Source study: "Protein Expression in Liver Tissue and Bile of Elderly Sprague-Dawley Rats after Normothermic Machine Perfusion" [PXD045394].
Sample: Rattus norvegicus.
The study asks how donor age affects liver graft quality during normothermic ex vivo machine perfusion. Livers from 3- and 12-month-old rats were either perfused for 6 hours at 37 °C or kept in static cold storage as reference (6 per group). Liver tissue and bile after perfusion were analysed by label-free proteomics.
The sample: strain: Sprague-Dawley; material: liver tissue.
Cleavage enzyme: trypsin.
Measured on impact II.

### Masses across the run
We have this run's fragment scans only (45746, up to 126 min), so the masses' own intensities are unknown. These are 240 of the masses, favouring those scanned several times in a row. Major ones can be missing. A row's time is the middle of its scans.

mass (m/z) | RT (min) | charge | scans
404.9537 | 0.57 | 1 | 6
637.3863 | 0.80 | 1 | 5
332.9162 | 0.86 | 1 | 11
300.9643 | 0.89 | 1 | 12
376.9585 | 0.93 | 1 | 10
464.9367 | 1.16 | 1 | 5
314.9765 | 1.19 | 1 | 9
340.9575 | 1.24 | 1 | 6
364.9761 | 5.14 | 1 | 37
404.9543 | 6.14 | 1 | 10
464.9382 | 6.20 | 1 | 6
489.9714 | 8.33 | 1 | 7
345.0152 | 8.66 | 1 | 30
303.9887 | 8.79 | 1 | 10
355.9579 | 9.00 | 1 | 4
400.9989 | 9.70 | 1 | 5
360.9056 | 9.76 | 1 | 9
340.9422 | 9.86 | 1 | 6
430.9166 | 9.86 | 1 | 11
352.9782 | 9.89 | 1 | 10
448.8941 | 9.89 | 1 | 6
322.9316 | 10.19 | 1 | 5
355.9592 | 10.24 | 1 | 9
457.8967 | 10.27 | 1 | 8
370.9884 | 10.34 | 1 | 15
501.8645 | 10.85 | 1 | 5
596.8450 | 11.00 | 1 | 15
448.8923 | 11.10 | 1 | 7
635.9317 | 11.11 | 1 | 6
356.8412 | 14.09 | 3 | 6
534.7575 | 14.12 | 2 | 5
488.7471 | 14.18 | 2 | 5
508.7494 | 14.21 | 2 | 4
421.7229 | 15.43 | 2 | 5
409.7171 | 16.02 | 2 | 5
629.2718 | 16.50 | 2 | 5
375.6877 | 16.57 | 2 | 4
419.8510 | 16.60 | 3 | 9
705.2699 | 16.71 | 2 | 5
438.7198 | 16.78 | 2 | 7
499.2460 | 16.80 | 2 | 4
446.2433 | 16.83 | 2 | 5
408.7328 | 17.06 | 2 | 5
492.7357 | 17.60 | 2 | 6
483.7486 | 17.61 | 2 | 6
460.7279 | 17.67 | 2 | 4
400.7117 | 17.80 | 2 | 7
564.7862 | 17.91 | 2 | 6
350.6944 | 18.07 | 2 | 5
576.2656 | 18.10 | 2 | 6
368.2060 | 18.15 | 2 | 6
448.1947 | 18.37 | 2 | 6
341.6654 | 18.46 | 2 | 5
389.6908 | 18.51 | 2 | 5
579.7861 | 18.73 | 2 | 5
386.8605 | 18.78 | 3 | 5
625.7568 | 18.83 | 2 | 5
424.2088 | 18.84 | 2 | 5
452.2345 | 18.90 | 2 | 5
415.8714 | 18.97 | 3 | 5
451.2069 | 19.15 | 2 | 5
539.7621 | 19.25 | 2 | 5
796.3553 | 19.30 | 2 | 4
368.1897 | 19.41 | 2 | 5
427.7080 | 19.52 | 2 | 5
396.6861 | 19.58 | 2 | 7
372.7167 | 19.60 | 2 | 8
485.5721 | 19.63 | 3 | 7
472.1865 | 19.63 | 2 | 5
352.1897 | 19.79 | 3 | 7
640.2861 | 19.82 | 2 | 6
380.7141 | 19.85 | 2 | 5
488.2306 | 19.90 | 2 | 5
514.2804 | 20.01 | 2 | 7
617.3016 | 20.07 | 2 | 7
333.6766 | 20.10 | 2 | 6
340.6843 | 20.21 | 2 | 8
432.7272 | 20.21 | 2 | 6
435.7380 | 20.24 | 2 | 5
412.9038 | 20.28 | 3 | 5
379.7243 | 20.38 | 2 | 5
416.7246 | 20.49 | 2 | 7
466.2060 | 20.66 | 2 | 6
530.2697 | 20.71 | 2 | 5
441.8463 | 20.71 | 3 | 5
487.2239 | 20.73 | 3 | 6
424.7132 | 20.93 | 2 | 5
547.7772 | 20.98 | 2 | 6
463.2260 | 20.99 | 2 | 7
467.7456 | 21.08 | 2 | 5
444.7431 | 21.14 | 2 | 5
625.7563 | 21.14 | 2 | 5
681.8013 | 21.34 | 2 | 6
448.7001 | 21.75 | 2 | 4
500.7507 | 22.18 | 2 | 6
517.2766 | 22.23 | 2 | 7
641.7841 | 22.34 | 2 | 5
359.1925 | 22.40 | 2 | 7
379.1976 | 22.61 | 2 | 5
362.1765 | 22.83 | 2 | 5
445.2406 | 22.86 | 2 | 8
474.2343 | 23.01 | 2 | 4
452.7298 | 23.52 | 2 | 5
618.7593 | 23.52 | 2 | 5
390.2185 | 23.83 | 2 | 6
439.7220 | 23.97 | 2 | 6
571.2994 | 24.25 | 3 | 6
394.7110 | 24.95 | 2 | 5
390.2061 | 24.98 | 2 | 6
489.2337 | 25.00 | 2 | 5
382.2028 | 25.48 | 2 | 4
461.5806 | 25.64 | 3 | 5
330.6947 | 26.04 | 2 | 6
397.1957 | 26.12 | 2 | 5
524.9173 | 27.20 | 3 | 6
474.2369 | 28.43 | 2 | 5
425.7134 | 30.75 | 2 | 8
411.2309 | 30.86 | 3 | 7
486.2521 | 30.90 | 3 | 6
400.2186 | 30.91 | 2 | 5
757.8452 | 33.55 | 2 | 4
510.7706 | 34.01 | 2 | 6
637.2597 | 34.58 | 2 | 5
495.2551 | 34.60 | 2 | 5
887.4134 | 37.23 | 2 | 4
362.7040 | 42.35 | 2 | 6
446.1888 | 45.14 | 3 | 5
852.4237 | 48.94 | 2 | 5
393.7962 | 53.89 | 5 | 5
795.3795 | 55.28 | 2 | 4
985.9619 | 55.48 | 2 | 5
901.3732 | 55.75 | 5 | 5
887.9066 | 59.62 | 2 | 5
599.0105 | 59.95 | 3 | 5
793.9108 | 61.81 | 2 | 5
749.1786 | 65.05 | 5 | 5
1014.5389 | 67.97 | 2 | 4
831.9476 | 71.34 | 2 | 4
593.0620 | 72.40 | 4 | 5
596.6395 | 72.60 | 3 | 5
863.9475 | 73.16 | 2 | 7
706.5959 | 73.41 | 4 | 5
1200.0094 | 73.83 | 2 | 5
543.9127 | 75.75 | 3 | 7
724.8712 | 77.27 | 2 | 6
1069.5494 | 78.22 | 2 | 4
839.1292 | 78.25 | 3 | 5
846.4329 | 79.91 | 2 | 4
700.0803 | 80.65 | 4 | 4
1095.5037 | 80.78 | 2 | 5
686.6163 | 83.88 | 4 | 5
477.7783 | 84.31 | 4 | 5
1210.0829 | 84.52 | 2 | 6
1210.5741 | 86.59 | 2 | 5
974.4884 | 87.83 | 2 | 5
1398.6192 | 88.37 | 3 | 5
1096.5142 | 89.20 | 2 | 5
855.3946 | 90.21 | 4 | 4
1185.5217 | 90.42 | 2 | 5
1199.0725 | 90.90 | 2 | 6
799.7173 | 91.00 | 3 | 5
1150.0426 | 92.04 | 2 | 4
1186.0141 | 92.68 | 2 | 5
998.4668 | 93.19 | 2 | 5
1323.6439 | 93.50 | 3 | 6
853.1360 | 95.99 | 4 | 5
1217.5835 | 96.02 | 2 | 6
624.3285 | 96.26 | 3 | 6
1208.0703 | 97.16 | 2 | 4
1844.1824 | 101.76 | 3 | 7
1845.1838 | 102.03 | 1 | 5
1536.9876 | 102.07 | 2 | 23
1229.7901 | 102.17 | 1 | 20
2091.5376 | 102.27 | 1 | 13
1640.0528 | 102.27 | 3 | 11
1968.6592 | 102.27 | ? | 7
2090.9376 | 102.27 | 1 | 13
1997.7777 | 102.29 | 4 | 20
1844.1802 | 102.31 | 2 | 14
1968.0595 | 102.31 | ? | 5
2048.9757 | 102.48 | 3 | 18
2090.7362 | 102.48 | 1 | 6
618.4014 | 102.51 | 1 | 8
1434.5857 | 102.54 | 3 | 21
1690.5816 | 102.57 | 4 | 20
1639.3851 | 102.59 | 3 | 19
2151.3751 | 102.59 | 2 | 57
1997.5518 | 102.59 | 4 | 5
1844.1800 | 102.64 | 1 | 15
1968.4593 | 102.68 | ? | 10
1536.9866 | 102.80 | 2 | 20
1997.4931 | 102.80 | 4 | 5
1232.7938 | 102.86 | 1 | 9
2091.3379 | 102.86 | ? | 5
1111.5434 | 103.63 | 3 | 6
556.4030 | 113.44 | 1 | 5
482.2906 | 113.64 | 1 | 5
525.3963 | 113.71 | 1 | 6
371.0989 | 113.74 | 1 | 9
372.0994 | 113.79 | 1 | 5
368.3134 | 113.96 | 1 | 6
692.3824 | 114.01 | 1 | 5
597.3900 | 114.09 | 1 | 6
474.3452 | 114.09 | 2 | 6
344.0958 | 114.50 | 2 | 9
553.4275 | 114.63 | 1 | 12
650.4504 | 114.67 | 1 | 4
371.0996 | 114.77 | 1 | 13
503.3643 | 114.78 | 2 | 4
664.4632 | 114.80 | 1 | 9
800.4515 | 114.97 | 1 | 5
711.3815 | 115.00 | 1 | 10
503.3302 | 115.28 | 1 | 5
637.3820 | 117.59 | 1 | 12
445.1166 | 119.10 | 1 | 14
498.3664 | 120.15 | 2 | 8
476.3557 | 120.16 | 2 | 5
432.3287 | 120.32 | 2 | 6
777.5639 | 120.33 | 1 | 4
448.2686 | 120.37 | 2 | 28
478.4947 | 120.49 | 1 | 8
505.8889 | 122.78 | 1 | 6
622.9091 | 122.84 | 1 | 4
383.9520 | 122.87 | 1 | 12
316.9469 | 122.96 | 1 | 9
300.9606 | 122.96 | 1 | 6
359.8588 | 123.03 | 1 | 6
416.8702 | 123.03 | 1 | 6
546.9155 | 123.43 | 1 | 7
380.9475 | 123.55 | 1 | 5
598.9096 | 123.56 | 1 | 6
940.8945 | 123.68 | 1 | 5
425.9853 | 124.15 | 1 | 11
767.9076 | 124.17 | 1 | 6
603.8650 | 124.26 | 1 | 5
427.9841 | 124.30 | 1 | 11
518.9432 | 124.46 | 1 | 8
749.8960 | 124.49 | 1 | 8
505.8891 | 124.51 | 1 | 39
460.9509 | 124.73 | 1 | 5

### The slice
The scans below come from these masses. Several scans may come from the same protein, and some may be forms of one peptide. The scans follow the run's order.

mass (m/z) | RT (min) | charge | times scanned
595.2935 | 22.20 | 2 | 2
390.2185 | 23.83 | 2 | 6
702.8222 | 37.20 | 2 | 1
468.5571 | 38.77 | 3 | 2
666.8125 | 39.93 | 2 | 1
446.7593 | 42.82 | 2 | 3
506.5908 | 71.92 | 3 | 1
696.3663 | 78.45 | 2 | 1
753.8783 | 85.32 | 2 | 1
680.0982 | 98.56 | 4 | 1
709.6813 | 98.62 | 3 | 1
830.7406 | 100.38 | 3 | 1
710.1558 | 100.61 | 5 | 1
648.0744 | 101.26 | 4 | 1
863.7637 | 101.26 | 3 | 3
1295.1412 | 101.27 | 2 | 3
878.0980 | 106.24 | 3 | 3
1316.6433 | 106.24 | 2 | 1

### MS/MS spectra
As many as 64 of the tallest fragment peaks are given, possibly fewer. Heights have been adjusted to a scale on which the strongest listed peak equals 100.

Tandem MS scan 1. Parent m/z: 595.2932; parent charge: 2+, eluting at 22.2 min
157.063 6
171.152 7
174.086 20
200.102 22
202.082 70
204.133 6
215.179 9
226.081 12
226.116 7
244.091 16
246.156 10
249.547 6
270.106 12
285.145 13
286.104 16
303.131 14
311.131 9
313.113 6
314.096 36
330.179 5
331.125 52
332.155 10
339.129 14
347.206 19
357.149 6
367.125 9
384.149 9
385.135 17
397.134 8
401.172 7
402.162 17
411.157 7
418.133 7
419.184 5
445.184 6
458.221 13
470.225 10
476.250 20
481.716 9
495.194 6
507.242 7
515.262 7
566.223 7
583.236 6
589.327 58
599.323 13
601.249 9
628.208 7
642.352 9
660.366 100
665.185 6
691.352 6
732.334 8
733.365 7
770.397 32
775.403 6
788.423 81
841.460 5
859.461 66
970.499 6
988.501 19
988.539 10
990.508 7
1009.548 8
Peaks accounted for: 246.156: y2 +AR | 347.206: y3 +T | 476.250: y4 +E | 589.327: y5 +I | 660.366: y6 +A | 788.423: y7 +Q | 859.461: y8 +A | 988.501: y9 +E | 202.082: b2 +SN | 331.125: b3 +E | 402.162: b4 +A | 601.249: b6 +QA | 330.179: y3-NH3 | 642.352: y6-H2O | 841.460: y8-H2O | 970.499: y9-H2O | 313.113: b3-H2O | 314.096: b3-NH3 | 384.149: b4-H2O | 385.135: b4-NH3 | 174.086: a2 | 303.131: a3 | 200.102: AQ internal | 226.081: NE-H2O internal | 244.091: NE internal
Proposed peptide: SNEAQAIETAR 99%

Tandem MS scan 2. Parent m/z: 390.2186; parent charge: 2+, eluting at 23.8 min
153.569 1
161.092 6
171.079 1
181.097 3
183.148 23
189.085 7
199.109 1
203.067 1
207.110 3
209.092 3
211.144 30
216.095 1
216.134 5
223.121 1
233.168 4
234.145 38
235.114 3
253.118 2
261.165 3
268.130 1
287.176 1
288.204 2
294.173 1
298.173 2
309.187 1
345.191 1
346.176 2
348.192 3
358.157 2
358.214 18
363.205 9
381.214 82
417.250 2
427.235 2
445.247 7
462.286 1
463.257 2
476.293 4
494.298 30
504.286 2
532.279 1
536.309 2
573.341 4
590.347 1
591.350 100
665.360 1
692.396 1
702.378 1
Peaks accounted for: 234.145: y2 +SK | 381.214: y3 +F | 494.298: y4 +I | 591.350: y5 +P | 692.396: y6 +T | 189.085: b2 +ST | 216.134: y2-H2O | 363.205: y3-H2O | 573.341: y5-H2O | 287.176: y5-H2O 2+ | 268.130: b3-H2O | 161.092: a2 | 181.097: TP-H2O internal | 183.148: PI-CO internal | 199.109: TP internal | 211.144: PI internal | 348.192: IFS internal | 358.214: PIF internal | 445.247: PIFS internal
Proposed peptide: STPIFSK 99%

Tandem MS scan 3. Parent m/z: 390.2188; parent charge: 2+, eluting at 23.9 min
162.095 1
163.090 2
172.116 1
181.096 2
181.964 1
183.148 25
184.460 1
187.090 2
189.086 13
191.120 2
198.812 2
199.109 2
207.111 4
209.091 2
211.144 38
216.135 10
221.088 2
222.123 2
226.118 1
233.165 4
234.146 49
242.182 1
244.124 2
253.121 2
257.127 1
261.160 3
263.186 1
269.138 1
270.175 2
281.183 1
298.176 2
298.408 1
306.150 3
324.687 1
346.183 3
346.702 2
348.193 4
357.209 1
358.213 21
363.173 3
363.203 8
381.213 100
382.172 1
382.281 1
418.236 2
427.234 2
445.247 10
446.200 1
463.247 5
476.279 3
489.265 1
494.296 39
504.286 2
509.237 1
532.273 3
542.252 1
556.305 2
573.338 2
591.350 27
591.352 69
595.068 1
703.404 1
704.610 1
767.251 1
The same precursor as scan 2 and at about the same time. Shared peaks include that scan's b2, y2, y3, y4 and y5.
Peaks accounted for: 234.146: y2 +SK | 381.213: y3 +F | 494.296: y4 +I | 591.350: y5 +P | 346.702: y6 2+ +T | 189.086: b2 +ST | 216.135: y2-H2O | 363.203: y3-H2O | 573.338: y5-H2O | 181.096: TP-H2O internal | 183.148: PI-CO internal | 199.109: TP internal | 211.144: PI internal | 233.165: IF-CO internal | 261.160: IF internal | 348.193: IFS internal | 358.213: PIF internal | 445.247: PIFS internal
Proposed peptide: STPIFSK 99%

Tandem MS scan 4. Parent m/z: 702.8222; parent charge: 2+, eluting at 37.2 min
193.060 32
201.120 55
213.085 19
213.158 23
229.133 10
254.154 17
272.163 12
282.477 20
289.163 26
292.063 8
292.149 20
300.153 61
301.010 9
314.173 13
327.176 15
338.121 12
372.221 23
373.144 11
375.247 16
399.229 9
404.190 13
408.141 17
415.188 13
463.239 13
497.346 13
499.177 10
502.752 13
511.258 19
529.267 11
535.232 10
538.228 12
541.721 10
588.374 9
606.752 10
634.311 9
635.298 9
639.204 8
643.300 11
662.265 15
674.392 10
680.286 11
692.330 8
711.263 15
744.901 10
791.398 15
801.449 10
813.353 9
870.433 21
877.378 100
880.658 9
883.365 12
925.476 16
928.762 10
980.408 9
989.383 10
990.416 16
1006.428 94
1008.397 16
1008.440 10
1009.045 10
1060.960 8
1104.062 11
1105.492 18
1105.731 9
Peaks accounted for: 289.163: y2 +NR | 404.190: y3 +D | 535.232: y4 +M | 877.378: y7 +N(deam)QV | 1006.428: y8 +E | 1105.492: y9 +V | 300.153: b3 +ADI | 399.229: b4 +V | 643.300: b6 +EN(deam) | 870.433: b8 +QV | 989.383: y8-NH3 | 272.163: a3
Proposed peptide: ADIVEN(deam)QVMDNR 95%

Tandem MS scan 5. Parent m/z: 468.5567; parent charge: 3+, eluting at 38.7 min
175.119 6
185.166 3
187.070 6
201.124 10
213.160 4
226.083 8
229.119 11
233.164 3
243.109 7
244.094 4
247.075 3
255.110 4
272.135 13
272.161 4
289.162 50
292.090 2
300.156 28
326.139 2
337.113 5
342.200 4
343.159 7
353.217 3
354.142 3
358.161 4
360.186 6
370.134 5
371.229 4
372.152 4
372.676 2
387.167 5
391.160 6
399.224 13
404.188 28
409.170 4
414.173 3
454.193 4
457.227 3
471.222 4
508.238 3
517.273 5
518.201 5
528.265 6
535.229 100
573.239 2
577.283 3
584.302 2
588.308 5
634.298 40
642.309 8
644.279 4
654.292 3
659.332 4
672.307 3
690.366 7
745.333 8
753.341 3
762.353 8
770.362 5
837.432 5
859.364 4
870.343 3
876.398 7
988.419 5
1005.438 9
Compared with scan 4, the neutral mass is about 0.98 Da lighter. Shared peaks include scan 4's b3, b4, y2, y3 and y4. Moved by the same mass: scan 4's b6 to 642.309, y7 to 876.398, y8 to 1005.438.
Peaks accounted for: 175.119: y1 +R | 289.162: y2 +N | 404.188: y3 +D | 535.229: y4 +M | 634.298: y5 +V | 762.353: y6 +Q | 876.398: y7 +N | 1005.438: y8 +E | 187.070: b2 +AD | 300.156: b3 +I | 399.224: b4 +V | 528.265: b5 +E | 642.309: b6 +N | 770.362: b7 +Q | 272.135: y2-NH3 | 387.167: y3-NH3 | 518.201: y4-NH3 | 745.333: y6-NH3 | 372.676: y6-H2O 2+ | 859.364: y7-NH3 | 988.419: y8-NH3 | 753.341: b7-NH3 | 272.161: a3 | 371.229: a4 | 185.166: IV-CO internal | 201.124: DI-CO internal | 213.160: IV internal | 226.083: EN-H2O internal | 229.119: DI internal | 243.109: NQ internal | 244.094: EN internal | 247.075: MD internal | 342.200: IVE internal | 343.159: VEN internal | 354.142: ENQ-H2O internal | 372.152: ENQ internal | 457.227: DIVE internal | 471.222: VENQ internal
Proposed peptide: ADIVENQVMDNR 99%

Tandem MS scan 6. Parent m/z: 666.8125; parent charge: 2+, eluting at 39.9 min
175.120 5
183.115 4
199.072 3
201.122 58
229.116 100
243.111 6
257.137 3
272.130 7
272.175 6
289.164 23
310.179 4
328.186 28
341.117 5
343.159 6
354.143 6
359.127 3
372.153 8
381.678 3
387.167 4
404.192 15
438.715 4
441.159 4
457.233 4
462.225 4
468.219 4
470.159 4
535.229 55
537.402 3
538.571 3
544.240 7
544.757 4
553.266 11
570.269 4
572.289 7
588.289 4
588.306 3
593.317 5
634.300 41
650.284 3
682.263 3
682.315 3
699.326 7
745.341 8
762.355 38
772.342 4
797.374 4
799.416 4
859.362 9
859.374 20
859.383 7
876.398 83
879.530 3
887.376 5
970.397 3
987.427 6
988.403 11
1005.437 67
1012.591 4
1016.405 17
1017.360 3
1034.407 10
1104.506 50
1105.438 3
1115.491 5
Compared with scan 5, this peptide measures about 71.04 Da lighter. The peaks in common include that scan's y1, y2, y3, y4, y5, y6, y7 and y8. Moved by the same mass: that scan's b3 to 229.116 (b2 here), b4 to 328.186 (b3 here), b5 to 457.233 (b4 here), b7 to 699.326 (b6 here).
Peaks accounted for: 175.120: y1 +R | 289.164: y2 +N | 404.192: y3 +D | 535.229: y4 +M | 634.300: y5 +V | 762.355: y6 +Q | 381.678: y6 2+ | 876.398: y7 +N | 1005.437: y8 +E | 1104.506: y9 +V | 229.116: b2 +DI | 328.186: b3 +V | 457.233: b4 +E | 699.326: b6 +NQ | 387.167: y3-NH3 | 745.341: y6-NH3 | 859.374: y7-NH3 | 987.427: y8-H2O | 988.403: y8-NH3 | 544.240: y9-NH3 2+ | 310.179: b3-H2O | 553.266: b5-H2O | 682.315: b6-NH3 | 201.122: a2 | 343.159: VEN internal | 354.143: ENQ-H2O internal | 372.153: ENQ internal
Proposed peptide: DIVENQVMDNR 99%

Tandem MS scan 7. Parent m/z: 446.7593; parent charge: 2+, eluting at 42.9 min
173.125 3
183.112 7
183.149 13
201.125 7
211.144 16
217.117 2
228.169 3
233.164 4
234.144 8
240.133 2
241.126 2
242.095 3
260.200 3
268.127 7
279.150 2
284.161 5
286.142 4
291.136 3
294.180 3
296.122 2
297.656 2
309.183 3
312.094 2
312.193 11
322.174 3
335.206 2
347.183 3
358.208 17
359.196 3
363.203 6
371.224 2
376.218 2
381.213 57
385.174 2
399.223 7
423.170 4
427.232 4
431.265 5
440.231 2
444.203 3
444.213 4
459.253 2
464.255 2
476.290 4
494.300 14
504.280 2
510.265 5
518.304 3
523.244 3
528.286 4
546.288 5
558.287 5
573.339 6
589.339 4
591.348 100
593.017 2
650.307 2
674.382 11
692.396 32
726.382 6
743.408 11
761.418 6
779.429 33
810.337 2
Against scan 3, the neutral mass is about 113.08 Da heavier. Recurring here: that scan's y2, y3, y4 and y5.
Peaks accounted for: 234.144: y2 +SK | 381.213: y3 +F | 494.300: y4 +I | 591.348: y5 +P | 692.396: y6 +T | 779.429: y7 +S | 201.125: b2 +LS | 399.223: b4 +TP | 217.117: y2-NH3 | 363.203: y3-H2O | 476.290: y4-H2O | 573.339: y5-H2O | 674.382: y6-H2O | 761.418: y7-H2O | 183.112: b2-H2O | 284.161: b3-H2O | 173.125: a2 | 183.149: PI-CO internal | 211.144: PI internal | 294.180: TPI-H2O internal | 312.193: TPI internal
Proposed peptide: LSTPIFSK 99%

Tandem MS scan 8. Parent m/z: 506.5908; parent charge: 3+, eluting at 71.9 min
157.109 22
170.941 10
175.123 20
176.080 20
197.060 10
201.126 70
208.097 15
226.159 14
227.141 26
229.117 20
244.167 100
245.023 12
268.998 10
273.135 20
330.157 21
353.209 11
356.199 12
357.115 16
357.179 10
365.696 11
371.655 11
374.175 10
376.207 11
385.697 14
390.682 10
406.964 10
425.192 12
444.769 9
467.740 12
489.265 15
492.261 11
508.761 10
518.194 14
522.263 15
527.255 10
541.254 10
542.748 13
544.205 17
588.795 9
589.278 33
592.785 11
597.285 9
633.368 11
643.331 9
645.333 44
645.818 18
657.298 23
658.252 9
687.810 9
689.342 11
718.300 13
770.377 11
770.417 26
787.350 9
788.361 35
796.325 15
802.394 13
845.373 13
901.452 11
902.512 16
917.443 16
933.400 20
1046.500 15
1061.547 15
Peaks accounted for: 244.167: y2 +PK | 633.368: y5 +IFE | 770.417: y6 +H | 1061.547: y8 +QY | 588.795: y9 2+ +D | 645.333: y10 2+ +L | 229.117: b2 +DI | 227.141: y2-NH3 | 522.263: y8-H2O 2+ | 201.126: a2 | 357.179: LDQ internal | 374.175: FEP internal
Proposed peptide: DILDQYHIFEPK 99%

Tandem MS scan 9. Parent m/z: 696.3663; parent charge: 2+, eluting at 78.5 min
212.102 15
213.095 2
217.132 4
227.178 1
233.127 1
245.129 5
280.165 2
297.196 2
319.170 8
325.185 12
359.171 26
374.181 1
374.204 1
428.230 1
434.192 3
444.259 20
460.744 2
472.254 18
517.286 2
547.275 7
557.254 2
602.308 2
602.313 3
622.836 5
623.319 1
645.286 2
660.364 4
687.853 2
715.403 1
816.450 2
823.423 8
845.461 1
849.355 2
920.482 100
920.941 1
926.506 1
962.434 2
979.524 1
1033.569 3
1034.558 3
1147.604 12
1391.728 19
Peaks accounted for: 319.170: y3 +GSR | 434.192: y4 +D | 547.275: y5 +I | 660.364: y6 +L | 823.423: y7 +Y | 920.482: y8 +P | 460.744: y8 2+ | 1033.569: y9 +L | 517.286: y9 2+ | 1147.604: y10 +N | 622.836: y11 2+ +P | 245.129: b2 +FP | 359.171: b3 +N | 472.254: b4 +L | 845.461: b7 +PYL | 217.132: a2 | 444.259: a4 | 687.853: precursor-NH3 2+ | 1391.728: precursor | 212.102: PN internal | 325.185: PNL internal | 374.204: LPY internal | 602.313: PYLID internal
Proposed peptide: FPNLPYLIDGSR 99%

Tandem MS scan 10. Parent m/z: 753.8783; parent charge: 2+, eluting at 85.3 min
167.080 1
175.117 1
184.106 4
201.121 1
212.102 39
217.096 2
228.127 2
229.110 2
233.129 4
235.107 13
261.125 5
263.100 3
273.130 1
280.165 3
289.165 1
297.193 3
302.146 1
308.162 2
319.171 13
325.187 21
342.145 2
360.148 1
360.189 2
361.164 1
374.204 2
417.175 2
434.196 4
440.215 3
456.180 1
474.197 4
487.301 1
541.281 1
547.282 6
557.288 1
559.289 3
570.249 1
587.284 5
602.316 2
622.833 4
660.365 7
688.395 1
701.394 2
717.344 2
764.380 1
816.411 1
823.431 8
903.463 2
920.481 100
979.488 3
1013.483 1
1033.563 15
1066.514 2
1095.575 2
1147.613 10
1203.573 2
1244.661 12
Against scan 9, the neutral mass is about 115.02 Da heavier. The peaks in common include scan 9's y4, y5, y6, y7, y8, y9, y10 and y11 2+. Moved by the same mass: that scan's b3 to 474.197 (b4 here), b4 to 587.284 (b5 here).
Peaks accounted for: 175.117: y1 +R | 319.171: y3 +GS | 434.196: y4 +D | 547.282: y5 +I | 660.365: y6 +L | 823.431: y7 +Y | 920.481: y8 +P | 1033.563: y9 +L | 1147.613: y10 +N | 1244.661: y11 +P | 622.833: y11 2+ | 263.100: b2 +DF | 474.197: b4 +PN | 587.284: b5 +L | 302.146: y3-NH3 | 417.175: y4-NH3 | 903.463: y8-NH3 | 342.145: b3-H2O | 570.249: b5-NH3 | 235.107: a2 | 559.289: a5 | 184.106: PN-CO internal | 212.102: PN internal | 233.129: PY-CO internal | 261.125: PY internal | 325.187: PNL internal | 374.204: LPY internal | 602.316: PYLID internal
Proposed peptide: DFPNLPYLIDGSR 99%

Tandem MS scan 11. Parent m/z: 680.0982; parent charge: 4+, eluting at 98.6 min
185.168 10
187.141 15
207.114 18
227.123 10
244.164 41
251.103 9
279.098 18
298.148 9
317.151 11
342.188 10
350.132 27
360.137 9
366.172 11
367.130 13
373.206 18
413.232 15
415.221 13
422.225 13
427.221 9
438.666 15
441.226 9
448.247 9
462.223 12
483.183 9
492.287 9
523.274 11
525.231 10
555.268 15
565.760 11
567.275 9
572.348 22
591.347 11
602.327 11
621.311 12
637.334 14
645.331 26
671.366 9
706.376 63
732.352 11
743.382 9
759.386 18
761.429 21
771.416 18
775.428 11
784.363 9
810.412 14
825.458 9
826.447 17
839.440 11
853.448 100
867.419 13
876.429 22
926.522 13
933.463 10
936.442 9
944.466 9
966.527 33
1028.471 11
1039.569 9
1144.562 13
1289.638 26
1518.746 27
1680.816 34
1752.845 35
Peaks accounted for: 244.164: y2 +PK | 373.206: y3 +E | 1289.638: y10 | 645.331: y10 2+ | 759.386: y12 2+ +DI | 1680.816: y13 +Y | 876.429: y14 2+ +A | 492.287: b4 | 591.347: b5 +V | 706.376: b6 +D | 853.448: b7 +F | 427.221: b7 2+ | 966.527: b8 +L | 771.416: b13 2+ | 867.419: y14-H2O 2+ | 251.103: YD-CO internal | 279.098: YD internal | 350.132: AYD internal | 525.231: YVDF internal
Proposed peptide: KVTYVDFLAYDILDQYHIFEPK 99%

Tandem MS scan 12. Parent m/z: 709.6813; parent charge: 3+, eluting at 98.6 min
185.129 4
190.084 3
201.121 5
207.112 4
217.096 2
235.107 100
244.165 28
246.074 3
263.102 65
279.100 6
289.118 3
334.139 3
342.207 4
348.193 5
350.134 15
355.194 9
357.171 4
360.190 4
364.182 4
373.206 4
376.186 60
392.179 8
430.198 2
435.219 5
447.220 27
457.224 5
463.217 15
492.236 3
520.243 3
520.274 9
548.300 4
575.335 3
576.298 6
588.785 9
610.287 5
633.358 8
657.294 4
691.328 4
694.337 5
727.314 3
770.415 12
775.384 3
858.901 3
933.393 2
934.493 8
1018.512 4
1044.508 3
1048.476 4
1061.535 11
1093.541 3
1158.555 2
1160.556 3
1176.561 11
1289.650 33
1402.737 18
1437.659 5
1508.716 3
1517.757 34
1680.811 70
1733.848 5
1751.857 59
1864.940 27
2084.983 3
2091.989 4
Against scan 11, this peptide measures about 590.34 Da lighter. Shared peaks include that scan's y2, y3, y10 and y13. Moved by the same mass: that scan's b7 to 263.102 (b2 here), b8 to 376.186 (b3 here).
Peaks accounted for: 244.165: y2 +PK | 373.206: y3 +E | 520.274: y4 +F | 633.358: y5 +I | 770.415: y6 +H | 1061.535: y8 +QY | 1176.561: y9 +D | 588.785: y9 2+ | 1289.650: y10 +L | 1402.737: y11 +I | 1517.757: y12 +D | 1680.811: y13 +Y | 1751.857: y14 +A | 1864.940: y15 +L | 263.102: b2 +DF | 376.186: b3 +L | 447.220: b4 +A | 610.287: b5 +Y | 355.194: y3-H2O | 1044.508: y8-NH3 | 1158.555: y9-H2O | 1733.848: y14-H2O | 235.107: a2 | 348.193: a3 | 185.129: LA internal | 350.134: AYD internal | 392.179: YDI internal | 457.224: DILD internal | 463.217: LAYD internal
Proposed peptide: DFLAYDILDQYHIFEPK 99%

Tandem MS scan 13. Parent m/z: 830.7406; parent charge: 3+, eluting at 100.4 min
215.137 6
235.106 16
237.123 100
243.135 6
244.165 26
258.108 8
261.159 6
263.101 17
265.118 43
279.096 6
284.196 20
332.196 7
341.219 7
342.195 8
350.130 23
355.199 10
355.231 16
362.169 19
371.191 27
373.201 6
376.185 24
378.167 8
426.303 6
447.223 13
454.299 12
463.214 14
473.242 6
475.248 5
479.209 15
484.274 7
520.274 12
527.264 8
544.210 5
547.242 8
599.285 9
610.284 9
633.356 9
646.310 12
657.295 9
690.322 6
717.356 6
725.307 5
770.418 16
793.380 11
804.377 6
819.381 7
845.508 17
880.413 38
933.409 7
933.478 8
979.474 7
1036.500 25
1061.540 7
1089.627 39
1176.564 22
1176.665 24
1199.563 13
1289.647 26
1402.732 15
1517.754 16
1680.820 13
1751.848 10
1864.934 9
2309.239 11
Compared with scan 11, the neutral mass is about 227.16 Da lighter. Recurring here: that scan's y2, y3, y10 and y13. Shifted by that mass: that scan's b4 to 265.118 (b2 here), b6 to 479.209 (b4 here).
Peaks accounted for: 244.165: y2 +PK | 373.201: y3 +E | 520.274: y4 +F | 633.356: y5 +I | 770.418: y6 +H | 933.478: y7 +Y | 1061.540: y8 +Q | 1176.564: y9 +D | 1289.647: y10 +L | 1402.732: y11 +I | 1517.754: y12 +D | 1680.820: y13 +Y | 1751.848: y14 +A | 1864.934: y15 +L | 265.118: b2 +TY | 479.209: b4 +VD | 355.199: y3-H2O | 237.123: a2 | 332.196: FLA internal | 350.130: AYD internal | 362.169: VDF internal | 376.185: DFL internal | 378.167: YVD internal | 447.223: DFLA internal | 463.214: LAYD internal | 544.210: DQYH internal
Proposed peptide: TYVDFLAYDILDQYHIFEPK 99%

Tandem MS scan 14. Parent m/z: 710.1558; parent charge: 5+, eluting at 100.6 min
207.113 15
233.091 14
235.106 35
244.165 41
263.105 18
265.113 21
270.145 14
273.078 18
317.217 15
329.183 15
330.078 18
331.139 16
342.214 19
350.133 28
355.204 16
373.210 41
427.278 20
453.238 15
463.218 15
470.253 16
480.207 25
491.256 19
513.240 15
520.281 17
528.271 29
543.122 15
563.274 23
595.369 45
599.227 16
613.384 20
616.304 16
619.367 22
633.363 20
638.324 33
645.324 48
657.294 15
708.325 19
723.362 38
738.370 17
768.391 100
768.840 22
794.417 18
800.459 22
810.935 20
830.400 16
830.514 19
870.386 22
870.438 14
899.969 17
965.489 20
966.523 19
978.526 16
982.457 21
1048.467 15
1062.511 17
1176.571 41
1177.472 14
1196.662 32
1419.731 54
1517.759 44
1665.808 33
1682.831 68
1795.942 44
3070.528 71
Relative to scan 11, the neutral mass is about 829.38 Da heavier. Shared peaks include that scan's y2, y3 and y10 2+. Shifted by that mass: that scan's b7 to 1682.831 (b14 here), b8 to 1795.942 (b15 here).
Peaks accounted for: 244.165: y2 +PK | 373.210: y3 +E | 520.281: y4 +F | 633.363: y5 +I | 1176.571: y9 | 645.324: y10 2+ +L | 1517.759: y12 +DI | 830.400: b7 | 768.391: b13 2+ | 1682.831: b14 +F | 1795.942: b15 +L | 355.204: y3-H2O | 1665.808: b14-NH3 | 350.133: AYD internal | 463.218: LAYD internal
Proposed peptide: RPWFAGDKVTYVDFLAYDILDQYHIFEPK 90%

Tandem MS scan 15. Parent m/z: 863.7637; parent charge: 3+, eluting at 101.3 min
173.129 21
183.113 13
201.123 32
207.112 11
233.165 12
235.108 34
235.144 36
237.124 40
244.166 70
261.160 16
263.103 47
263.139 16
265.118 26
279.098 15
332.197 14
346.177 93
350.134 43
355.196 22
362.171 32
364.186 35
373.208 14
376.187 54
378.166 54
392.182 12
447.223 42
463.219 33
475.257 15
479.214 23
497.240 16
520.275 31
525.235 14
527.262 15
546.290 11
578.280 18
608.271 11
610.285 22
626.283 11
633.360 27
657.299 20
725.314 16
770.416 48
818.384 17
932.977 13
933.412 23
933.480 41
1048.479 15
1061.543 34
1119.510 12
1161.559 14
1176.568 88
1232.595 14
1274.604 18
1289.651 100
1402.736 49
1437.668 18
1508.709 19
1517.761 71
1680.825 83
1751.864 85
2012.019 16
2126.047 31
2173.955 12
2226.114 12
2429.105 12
Compared with scan 13, the neutral mass is about 99.07 Da heavier. Recurring here: that scan's y7, y8, y9, y10, y11, y12, y13 and y14. Shifted by that mass: scan 13's b2 to 364.186 (b3 here), b4 to 578.280 (b5 here).
Peaks accounted for: 244.166: y2 +PK | 373.208: y3 +E | 520.275: y4 +F | 633.360: y5 +I | 770.416: y6 +H | 933.480: y7 +Y | 1061.543: y8 +Q | 1176.568: y9 +D | 1289.651: y10 +L | 1402.736: y11 +I | 1517.761: y12 +D | 1680.825: y13 +Y | 1751.864: y14 +A | 932.977: y15 2+ +L | 2012.019: y16 +F | 2226.114: y18 +VD | 201.123: b2 +VT | 364.186: b3 +Y | 578.280: b5 +VD | 355.196: y3-H2O | 183.113: b2-H2O | 346.177: b3-H2O | 173.129: a2 | 207.112: AY-CO internal | 233.165: FL-CO internal | 235.108: AY internal | 235.144: YV-CO internal | 237.124: TY-CO internal | 261.160: FL internal | 263.103: DF internal | 263.139: YV internal | 265.118: TY internal | 279.098: YD internal | 332.197: FLA internal | 350.134: AYD internal | 362.171: VDF internal | 376.187: DFL internal | 378.166: YVD internal | 392.182: YDI internal | 447.223: DFLA internal | 463.219: LAYD internal | 475.257: VDFL internal | 479.214: TYVD internal | 525.235: YVDF internal | 527.262: HIFE internal
Proposed peptide: VTYVDFLAYDILDQYHIFEPK 99%

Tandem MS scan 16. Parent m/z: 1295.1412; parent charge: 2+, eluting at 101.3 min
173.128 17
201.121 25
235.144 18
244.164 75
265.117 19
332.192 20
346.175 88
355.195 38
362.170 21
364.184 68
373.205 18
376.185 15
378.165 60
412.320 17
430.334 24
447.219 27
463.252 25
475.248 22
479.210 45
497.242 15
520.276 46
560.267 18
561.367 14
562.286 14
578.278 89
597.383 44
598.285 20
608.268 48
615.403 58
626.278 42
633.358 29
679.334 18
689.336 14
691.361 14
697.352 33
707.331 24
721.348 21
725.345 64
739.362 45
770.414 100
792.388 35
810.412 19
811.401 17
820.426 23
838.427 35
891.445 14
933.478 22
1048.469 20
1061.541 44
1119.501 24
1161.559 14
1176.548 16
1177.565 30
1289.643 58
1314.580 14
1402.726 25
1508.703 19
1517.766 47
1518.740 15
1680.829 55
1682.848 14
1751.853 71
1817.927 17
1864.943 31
The same neutral mass as scan 15, at another charge and at about the same time. Recurring here: that scan's y7, y8, y9, y10, y11, y12, y13 and y14.
Peaks accounted for: 244.164: y2 +PK | 373.205: y3 +E | 520.276: y4 +F | 633.358: y5 +I | 770.414: y6 +H | 933.478: y7 +Y | 1061.541: y8 +Q | 1176.548: y9 +D | 1289.643: y10 +L | 1402.726: y11 +I | 1517.766: y12 +D | 1680.829: y13 +Y | 1751.853: y14 +A | 1864.943: y15 +L | 201.121: b2 +VT | 364.184: b3 +Y | 463.252: b4 +V | 578.278: b5 +D | 725.345: b6 +F | 838.427: b7 +L | 355.195: y3-H2O | 346.175: b3-H2O | 560.267: b5-H2O | 707.331: b6-H2O | 820.426: b7-H2O | 173.128: a2 | 697.352: a6 | 265.117: TY internal | 332.192: FLA internal | 362.170: VDF internal | 376.185: DFL internal | 378.165: YVD internal | 447.219: DFLA internal | 479.210: TYVD internal
Proposed peptide: VTYVDFLAYDILDQYHIFEPK 99%

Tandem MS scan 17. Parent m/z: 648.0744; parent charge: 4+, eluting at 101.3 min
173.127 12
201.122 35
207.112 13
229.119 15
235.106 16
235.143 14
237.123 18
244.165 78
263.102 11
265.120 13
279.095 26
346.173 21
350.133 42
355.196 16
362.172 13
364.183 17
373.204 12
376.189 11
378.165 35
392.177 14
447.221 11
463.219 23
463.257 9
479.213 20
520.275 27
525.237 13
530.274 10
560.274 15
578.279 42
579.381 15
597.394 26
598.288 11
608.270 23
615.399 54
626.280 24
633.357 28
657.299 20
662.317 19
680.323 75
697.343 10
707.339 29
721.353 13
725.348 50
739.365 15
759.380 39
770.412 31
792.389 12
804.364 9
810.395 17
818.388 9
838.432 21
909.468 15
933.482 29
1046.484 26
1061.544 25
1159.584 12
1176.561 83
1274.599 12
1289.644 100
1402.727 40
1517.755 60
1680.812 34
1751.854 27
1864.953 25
Same neutral mass as scan 16, in a different charge state and at about the same time. Shared peaks include scan 16's y8, y9, y10, y11, y12, y13, y14 and y15.
Peaks accounted for: 244.165: y2 +PK | 373.204: y3 +E | 520.275: y4 +F | 633.357: y5 +I | 770.412: y6 +H | 933.482: y7 +Y | 1061.544: y8 +Q | 1176.561: y9 +D | 1289.644: y10 +L | 1402.727: y11 +I | 1517.755: y12 +D | 759.380: y12 2+ | 1680.812: y13 +Y | 1751.854: y14 +A | 1864.953: y15 +L | 201.122: b2 +VT | 364.183: b3 +Y | 463.257: b4 +V | 578.279: b5 +D | 725.348: b6 +F | 838.432: b7 +L | 909.468: b8 +A | 355.196: y3-H2O | 346.173: b3-H2O | 560.274: b5-H2O | 707.339: b6-H2O | 173.127: a2 | 207.112: AY-CO internal | 229.119: DI internal | 235.106: AY internal | 263.102: DF internal | 279.095: YD internal | 350.133: AYD internal | 378.165: YVD internal | 392.177: YDI internal | 447.221: DFLA internal | 463.219: LAYD internal | 479.213: TYVD internal
Proposed peptide: VTYVDFLAYDILDQYHIFEPK 99%

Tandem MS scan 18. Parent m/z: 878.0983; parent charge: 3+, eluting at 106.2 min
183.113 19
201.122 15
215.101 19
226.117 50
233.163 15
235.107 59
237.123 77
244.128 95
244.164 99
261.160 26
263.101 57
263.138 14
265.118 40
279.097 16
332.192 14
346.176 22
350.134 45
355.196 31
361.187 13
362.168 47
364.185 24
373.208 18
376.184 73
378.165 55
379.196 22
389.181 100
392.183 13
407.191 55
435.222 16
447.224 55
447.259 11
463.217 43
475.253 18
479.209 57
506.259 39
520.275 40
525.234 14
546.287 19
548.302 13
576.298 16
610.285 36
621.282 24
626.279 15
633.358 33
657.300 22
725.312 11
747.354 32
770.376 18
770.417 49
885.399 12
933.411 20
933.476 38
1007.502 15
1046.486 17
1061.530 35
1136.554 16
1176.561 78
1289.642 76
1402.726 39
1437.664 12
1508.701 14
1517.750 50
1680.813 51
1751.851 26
Compared with scan 15, the neutral mass is about 43.00 Da heavier. The peaks in common include scan 15's y7, y8, y9, y10, y11, y12, y13 and y14. Shifted by that mass: that scan's b2 to 244.128, b3 to 407.191, b5 to 621.282.
Peaks accounted for: 244.164: y2 +PK | 373.208: y3 +E | 520.275: y4 +F | 633.358: y5 +I | 770.417: y6 +H | 933.476: y7 +Y | 1061.530: y8 +Q | 1176.561: y9 +D | 1289.642: y10 +L | 1402.726: y11 +I | 1517.750: y12 +D | 1680.813: y13 +Y | 1751.851: y14 +A | 244.128: b2 +(carb)-VT | 407.191: b3 +Y | 506.259: b4 +V | 621.282: b5 +D | 355.196: y3-H2O | 226.117: b2-H2O | 389.181: b3-H2O | 379.196: a3 | 215.101: VD internal | 233.163: FL-CO internal | 235.107: AY internal | 237.123: TY-CO internal | 261.160: FL internal | 263.101: DF internal | 263.138: YV internal | 265.118: TY internal | 279.097: YD internal | 332.192: FLA internal | 346.176: TYV-H2O internal | 350.134: AYD internal | 362.168: VDF internal | 364.185: TYV internal | 376.184: DFL internal | 378.165: YVD internal | 447.224: DFLA internal | 463.217: LAYD internal | 475.253: VDFL internal | 479.209: TYVD internal | 525.234: YVDF internal
Proposed peptide: (carb)-VTYVDFLAYDILDQYHIFEPK 90%

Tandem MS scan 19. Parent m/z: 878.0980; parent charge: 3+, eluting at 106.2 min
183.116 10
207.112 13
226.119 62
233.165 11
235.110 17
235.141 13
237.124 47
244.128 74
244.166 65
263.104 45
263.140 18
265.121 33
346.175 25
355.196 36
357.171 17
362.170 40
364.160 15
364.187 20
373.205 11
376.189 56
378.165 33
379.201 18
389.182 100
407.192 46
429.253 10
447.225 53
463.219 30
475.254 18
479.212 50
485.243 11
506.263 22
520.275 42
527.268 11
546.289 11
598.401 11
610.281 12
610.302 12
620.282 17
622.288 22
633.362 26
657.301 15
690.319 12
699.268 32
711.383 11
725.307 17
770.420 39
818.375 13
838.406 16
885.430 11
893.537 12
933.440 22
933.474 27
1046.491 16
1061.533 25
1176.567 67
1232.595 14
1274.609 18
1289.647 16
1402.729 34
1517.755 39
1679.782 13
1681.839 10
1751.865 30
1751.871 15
Same precursor as scan 18 and at about the same time. Shared peaks include that scan's y6, y7, y8, y9, y10, y11, y12 and y14.
Peaks accounted for: 244.166: y2 +PK | 373.205: y3 +E | 520.275: y4 +F | 633.362: y5 +I | 770.420: y6 +H | 933.474: y7 +Y | 1061.533: y8 +Q | 1176.567: y9 +D | 1289.647: y10 +L | 1402.729: y11 +I | 1517.755: y12 +D | 1751.865: y14 +AY | 244.128: b2 +(carb)-VT | 407.192: b3 +Y | 506.263: b4 +V | 355.196: y3-H2O | 226.119: b2-H2O | 389.182: b3-H2O | 379.201: a3 | 207.112: AY-CO internal | 235.110: AY internal | 235.141: YV-CO internal | 263.104: DF internal | 263.140: YV internal | 346.175: TYV-H2O internal | 362.170: VDF internal | 364.187: TYV internal | 376.189: DFL internal | 378.165: YVD internal | 447.225: DFLA internal | 463.219: LAYD internal | 475.254: VDFL internal | 479.212: TYVD internal
Proposed peptide: (carb)-VTYVDFLAYDILDQYHIFEPK 90%

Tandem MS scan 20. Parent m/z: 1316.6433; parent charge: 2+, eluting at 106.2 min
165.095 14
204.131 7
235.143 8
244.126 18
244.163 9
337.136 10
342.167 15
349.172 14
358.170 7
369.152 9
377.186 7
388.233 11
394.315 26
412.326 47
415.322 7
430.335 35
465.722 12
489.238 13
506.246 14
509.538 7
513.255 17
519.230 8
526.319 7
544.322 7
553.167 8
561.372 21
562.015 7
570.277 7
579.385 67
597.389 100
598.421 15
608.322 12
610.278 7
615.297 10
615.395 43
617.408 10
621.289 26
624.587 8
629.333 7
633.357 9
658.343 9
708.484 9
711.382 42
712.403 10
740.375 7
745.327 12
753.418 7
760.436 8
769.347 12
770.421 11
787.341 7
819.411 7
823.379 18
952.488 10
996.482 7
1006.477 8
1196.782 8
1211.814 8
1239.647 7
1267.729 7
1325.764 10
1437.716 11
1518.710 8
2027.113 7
Peaks accounted for: 244.163: y2 +PK | 633.357: y5 +IFE | 770.421: y6 +H | 244.126: b2 +(carb)-VT | 621.289: b5 +YVD | 952.488: b8 +FLA
Proposed peptide: (carb)-VTYVDFLAYDILDQYHIFEPK 30%

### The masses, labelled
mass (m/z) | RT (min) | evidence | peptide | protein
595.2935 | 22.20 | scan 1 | SNEAQAIETAR | Ube2n
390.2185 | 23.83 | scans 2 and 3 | STPIFSK | Gstm1
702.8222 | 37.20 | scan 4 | ADIVEN(deam)QVMDNR | Gstm1
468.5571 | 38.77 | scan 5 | ADIVENQVMDNR | Gstm1
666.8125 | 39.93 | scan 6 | DIVENQVMDNR | Gstm1
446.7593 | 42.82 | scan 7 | LSTPIFSK | Gstm1
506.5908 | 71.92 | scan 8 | DILDQYHIFEPK | Gstm1
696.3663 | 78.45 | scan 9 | FPNLPYLIDGSR | Gstm1
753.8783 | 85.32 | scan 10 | DFPNLPYLIDGSR | Gstm1
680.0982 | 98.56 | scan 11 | KVTYVDFLAYDILDQYHIFEPK | Gstm1
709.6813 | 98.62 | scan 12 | DFLAYDILDQYHIFEPK | Gstm1
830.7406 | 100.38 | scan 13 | TYVDFLAYDILDQYHIFEPK | Gstm1
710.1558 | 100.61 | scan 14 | RPWFAGDKVTYVDFLAYDILDQYHIFEPK | Gstm1
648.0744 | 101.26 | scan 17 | VTYVDFLAYDILDQYHIFEPK | Gstm1
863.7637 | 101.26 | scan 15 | VTYVDFLAYDILDQYHIFEPK | Gstm1
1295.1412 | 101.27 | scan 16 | VTYVDFLAYDILDQYHIFEPK | Gstm1
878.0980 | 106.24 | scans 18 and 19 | (carb)-VTYVDFLAYDILDQYHIFEPK | Gstm1
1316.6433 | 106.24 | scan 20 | (carb)-VTYVDFLAYDILDQYHIFEPK (only a guess) | Gstm1, if the peptide is right

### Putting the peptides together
- Scans 2, 3, 4, 5, 6, 7, 8, 9, 10, 11, 12, 13, 14, 15, 16, 17, 18 and 19: 12 peptides of Glutathione S-transferase Mu 1 (Gstm1, P04905). These scans cover residues 56-68, 97-108, 145-173 and 204-211 of its 218 residues. Scan 20 may belong here too.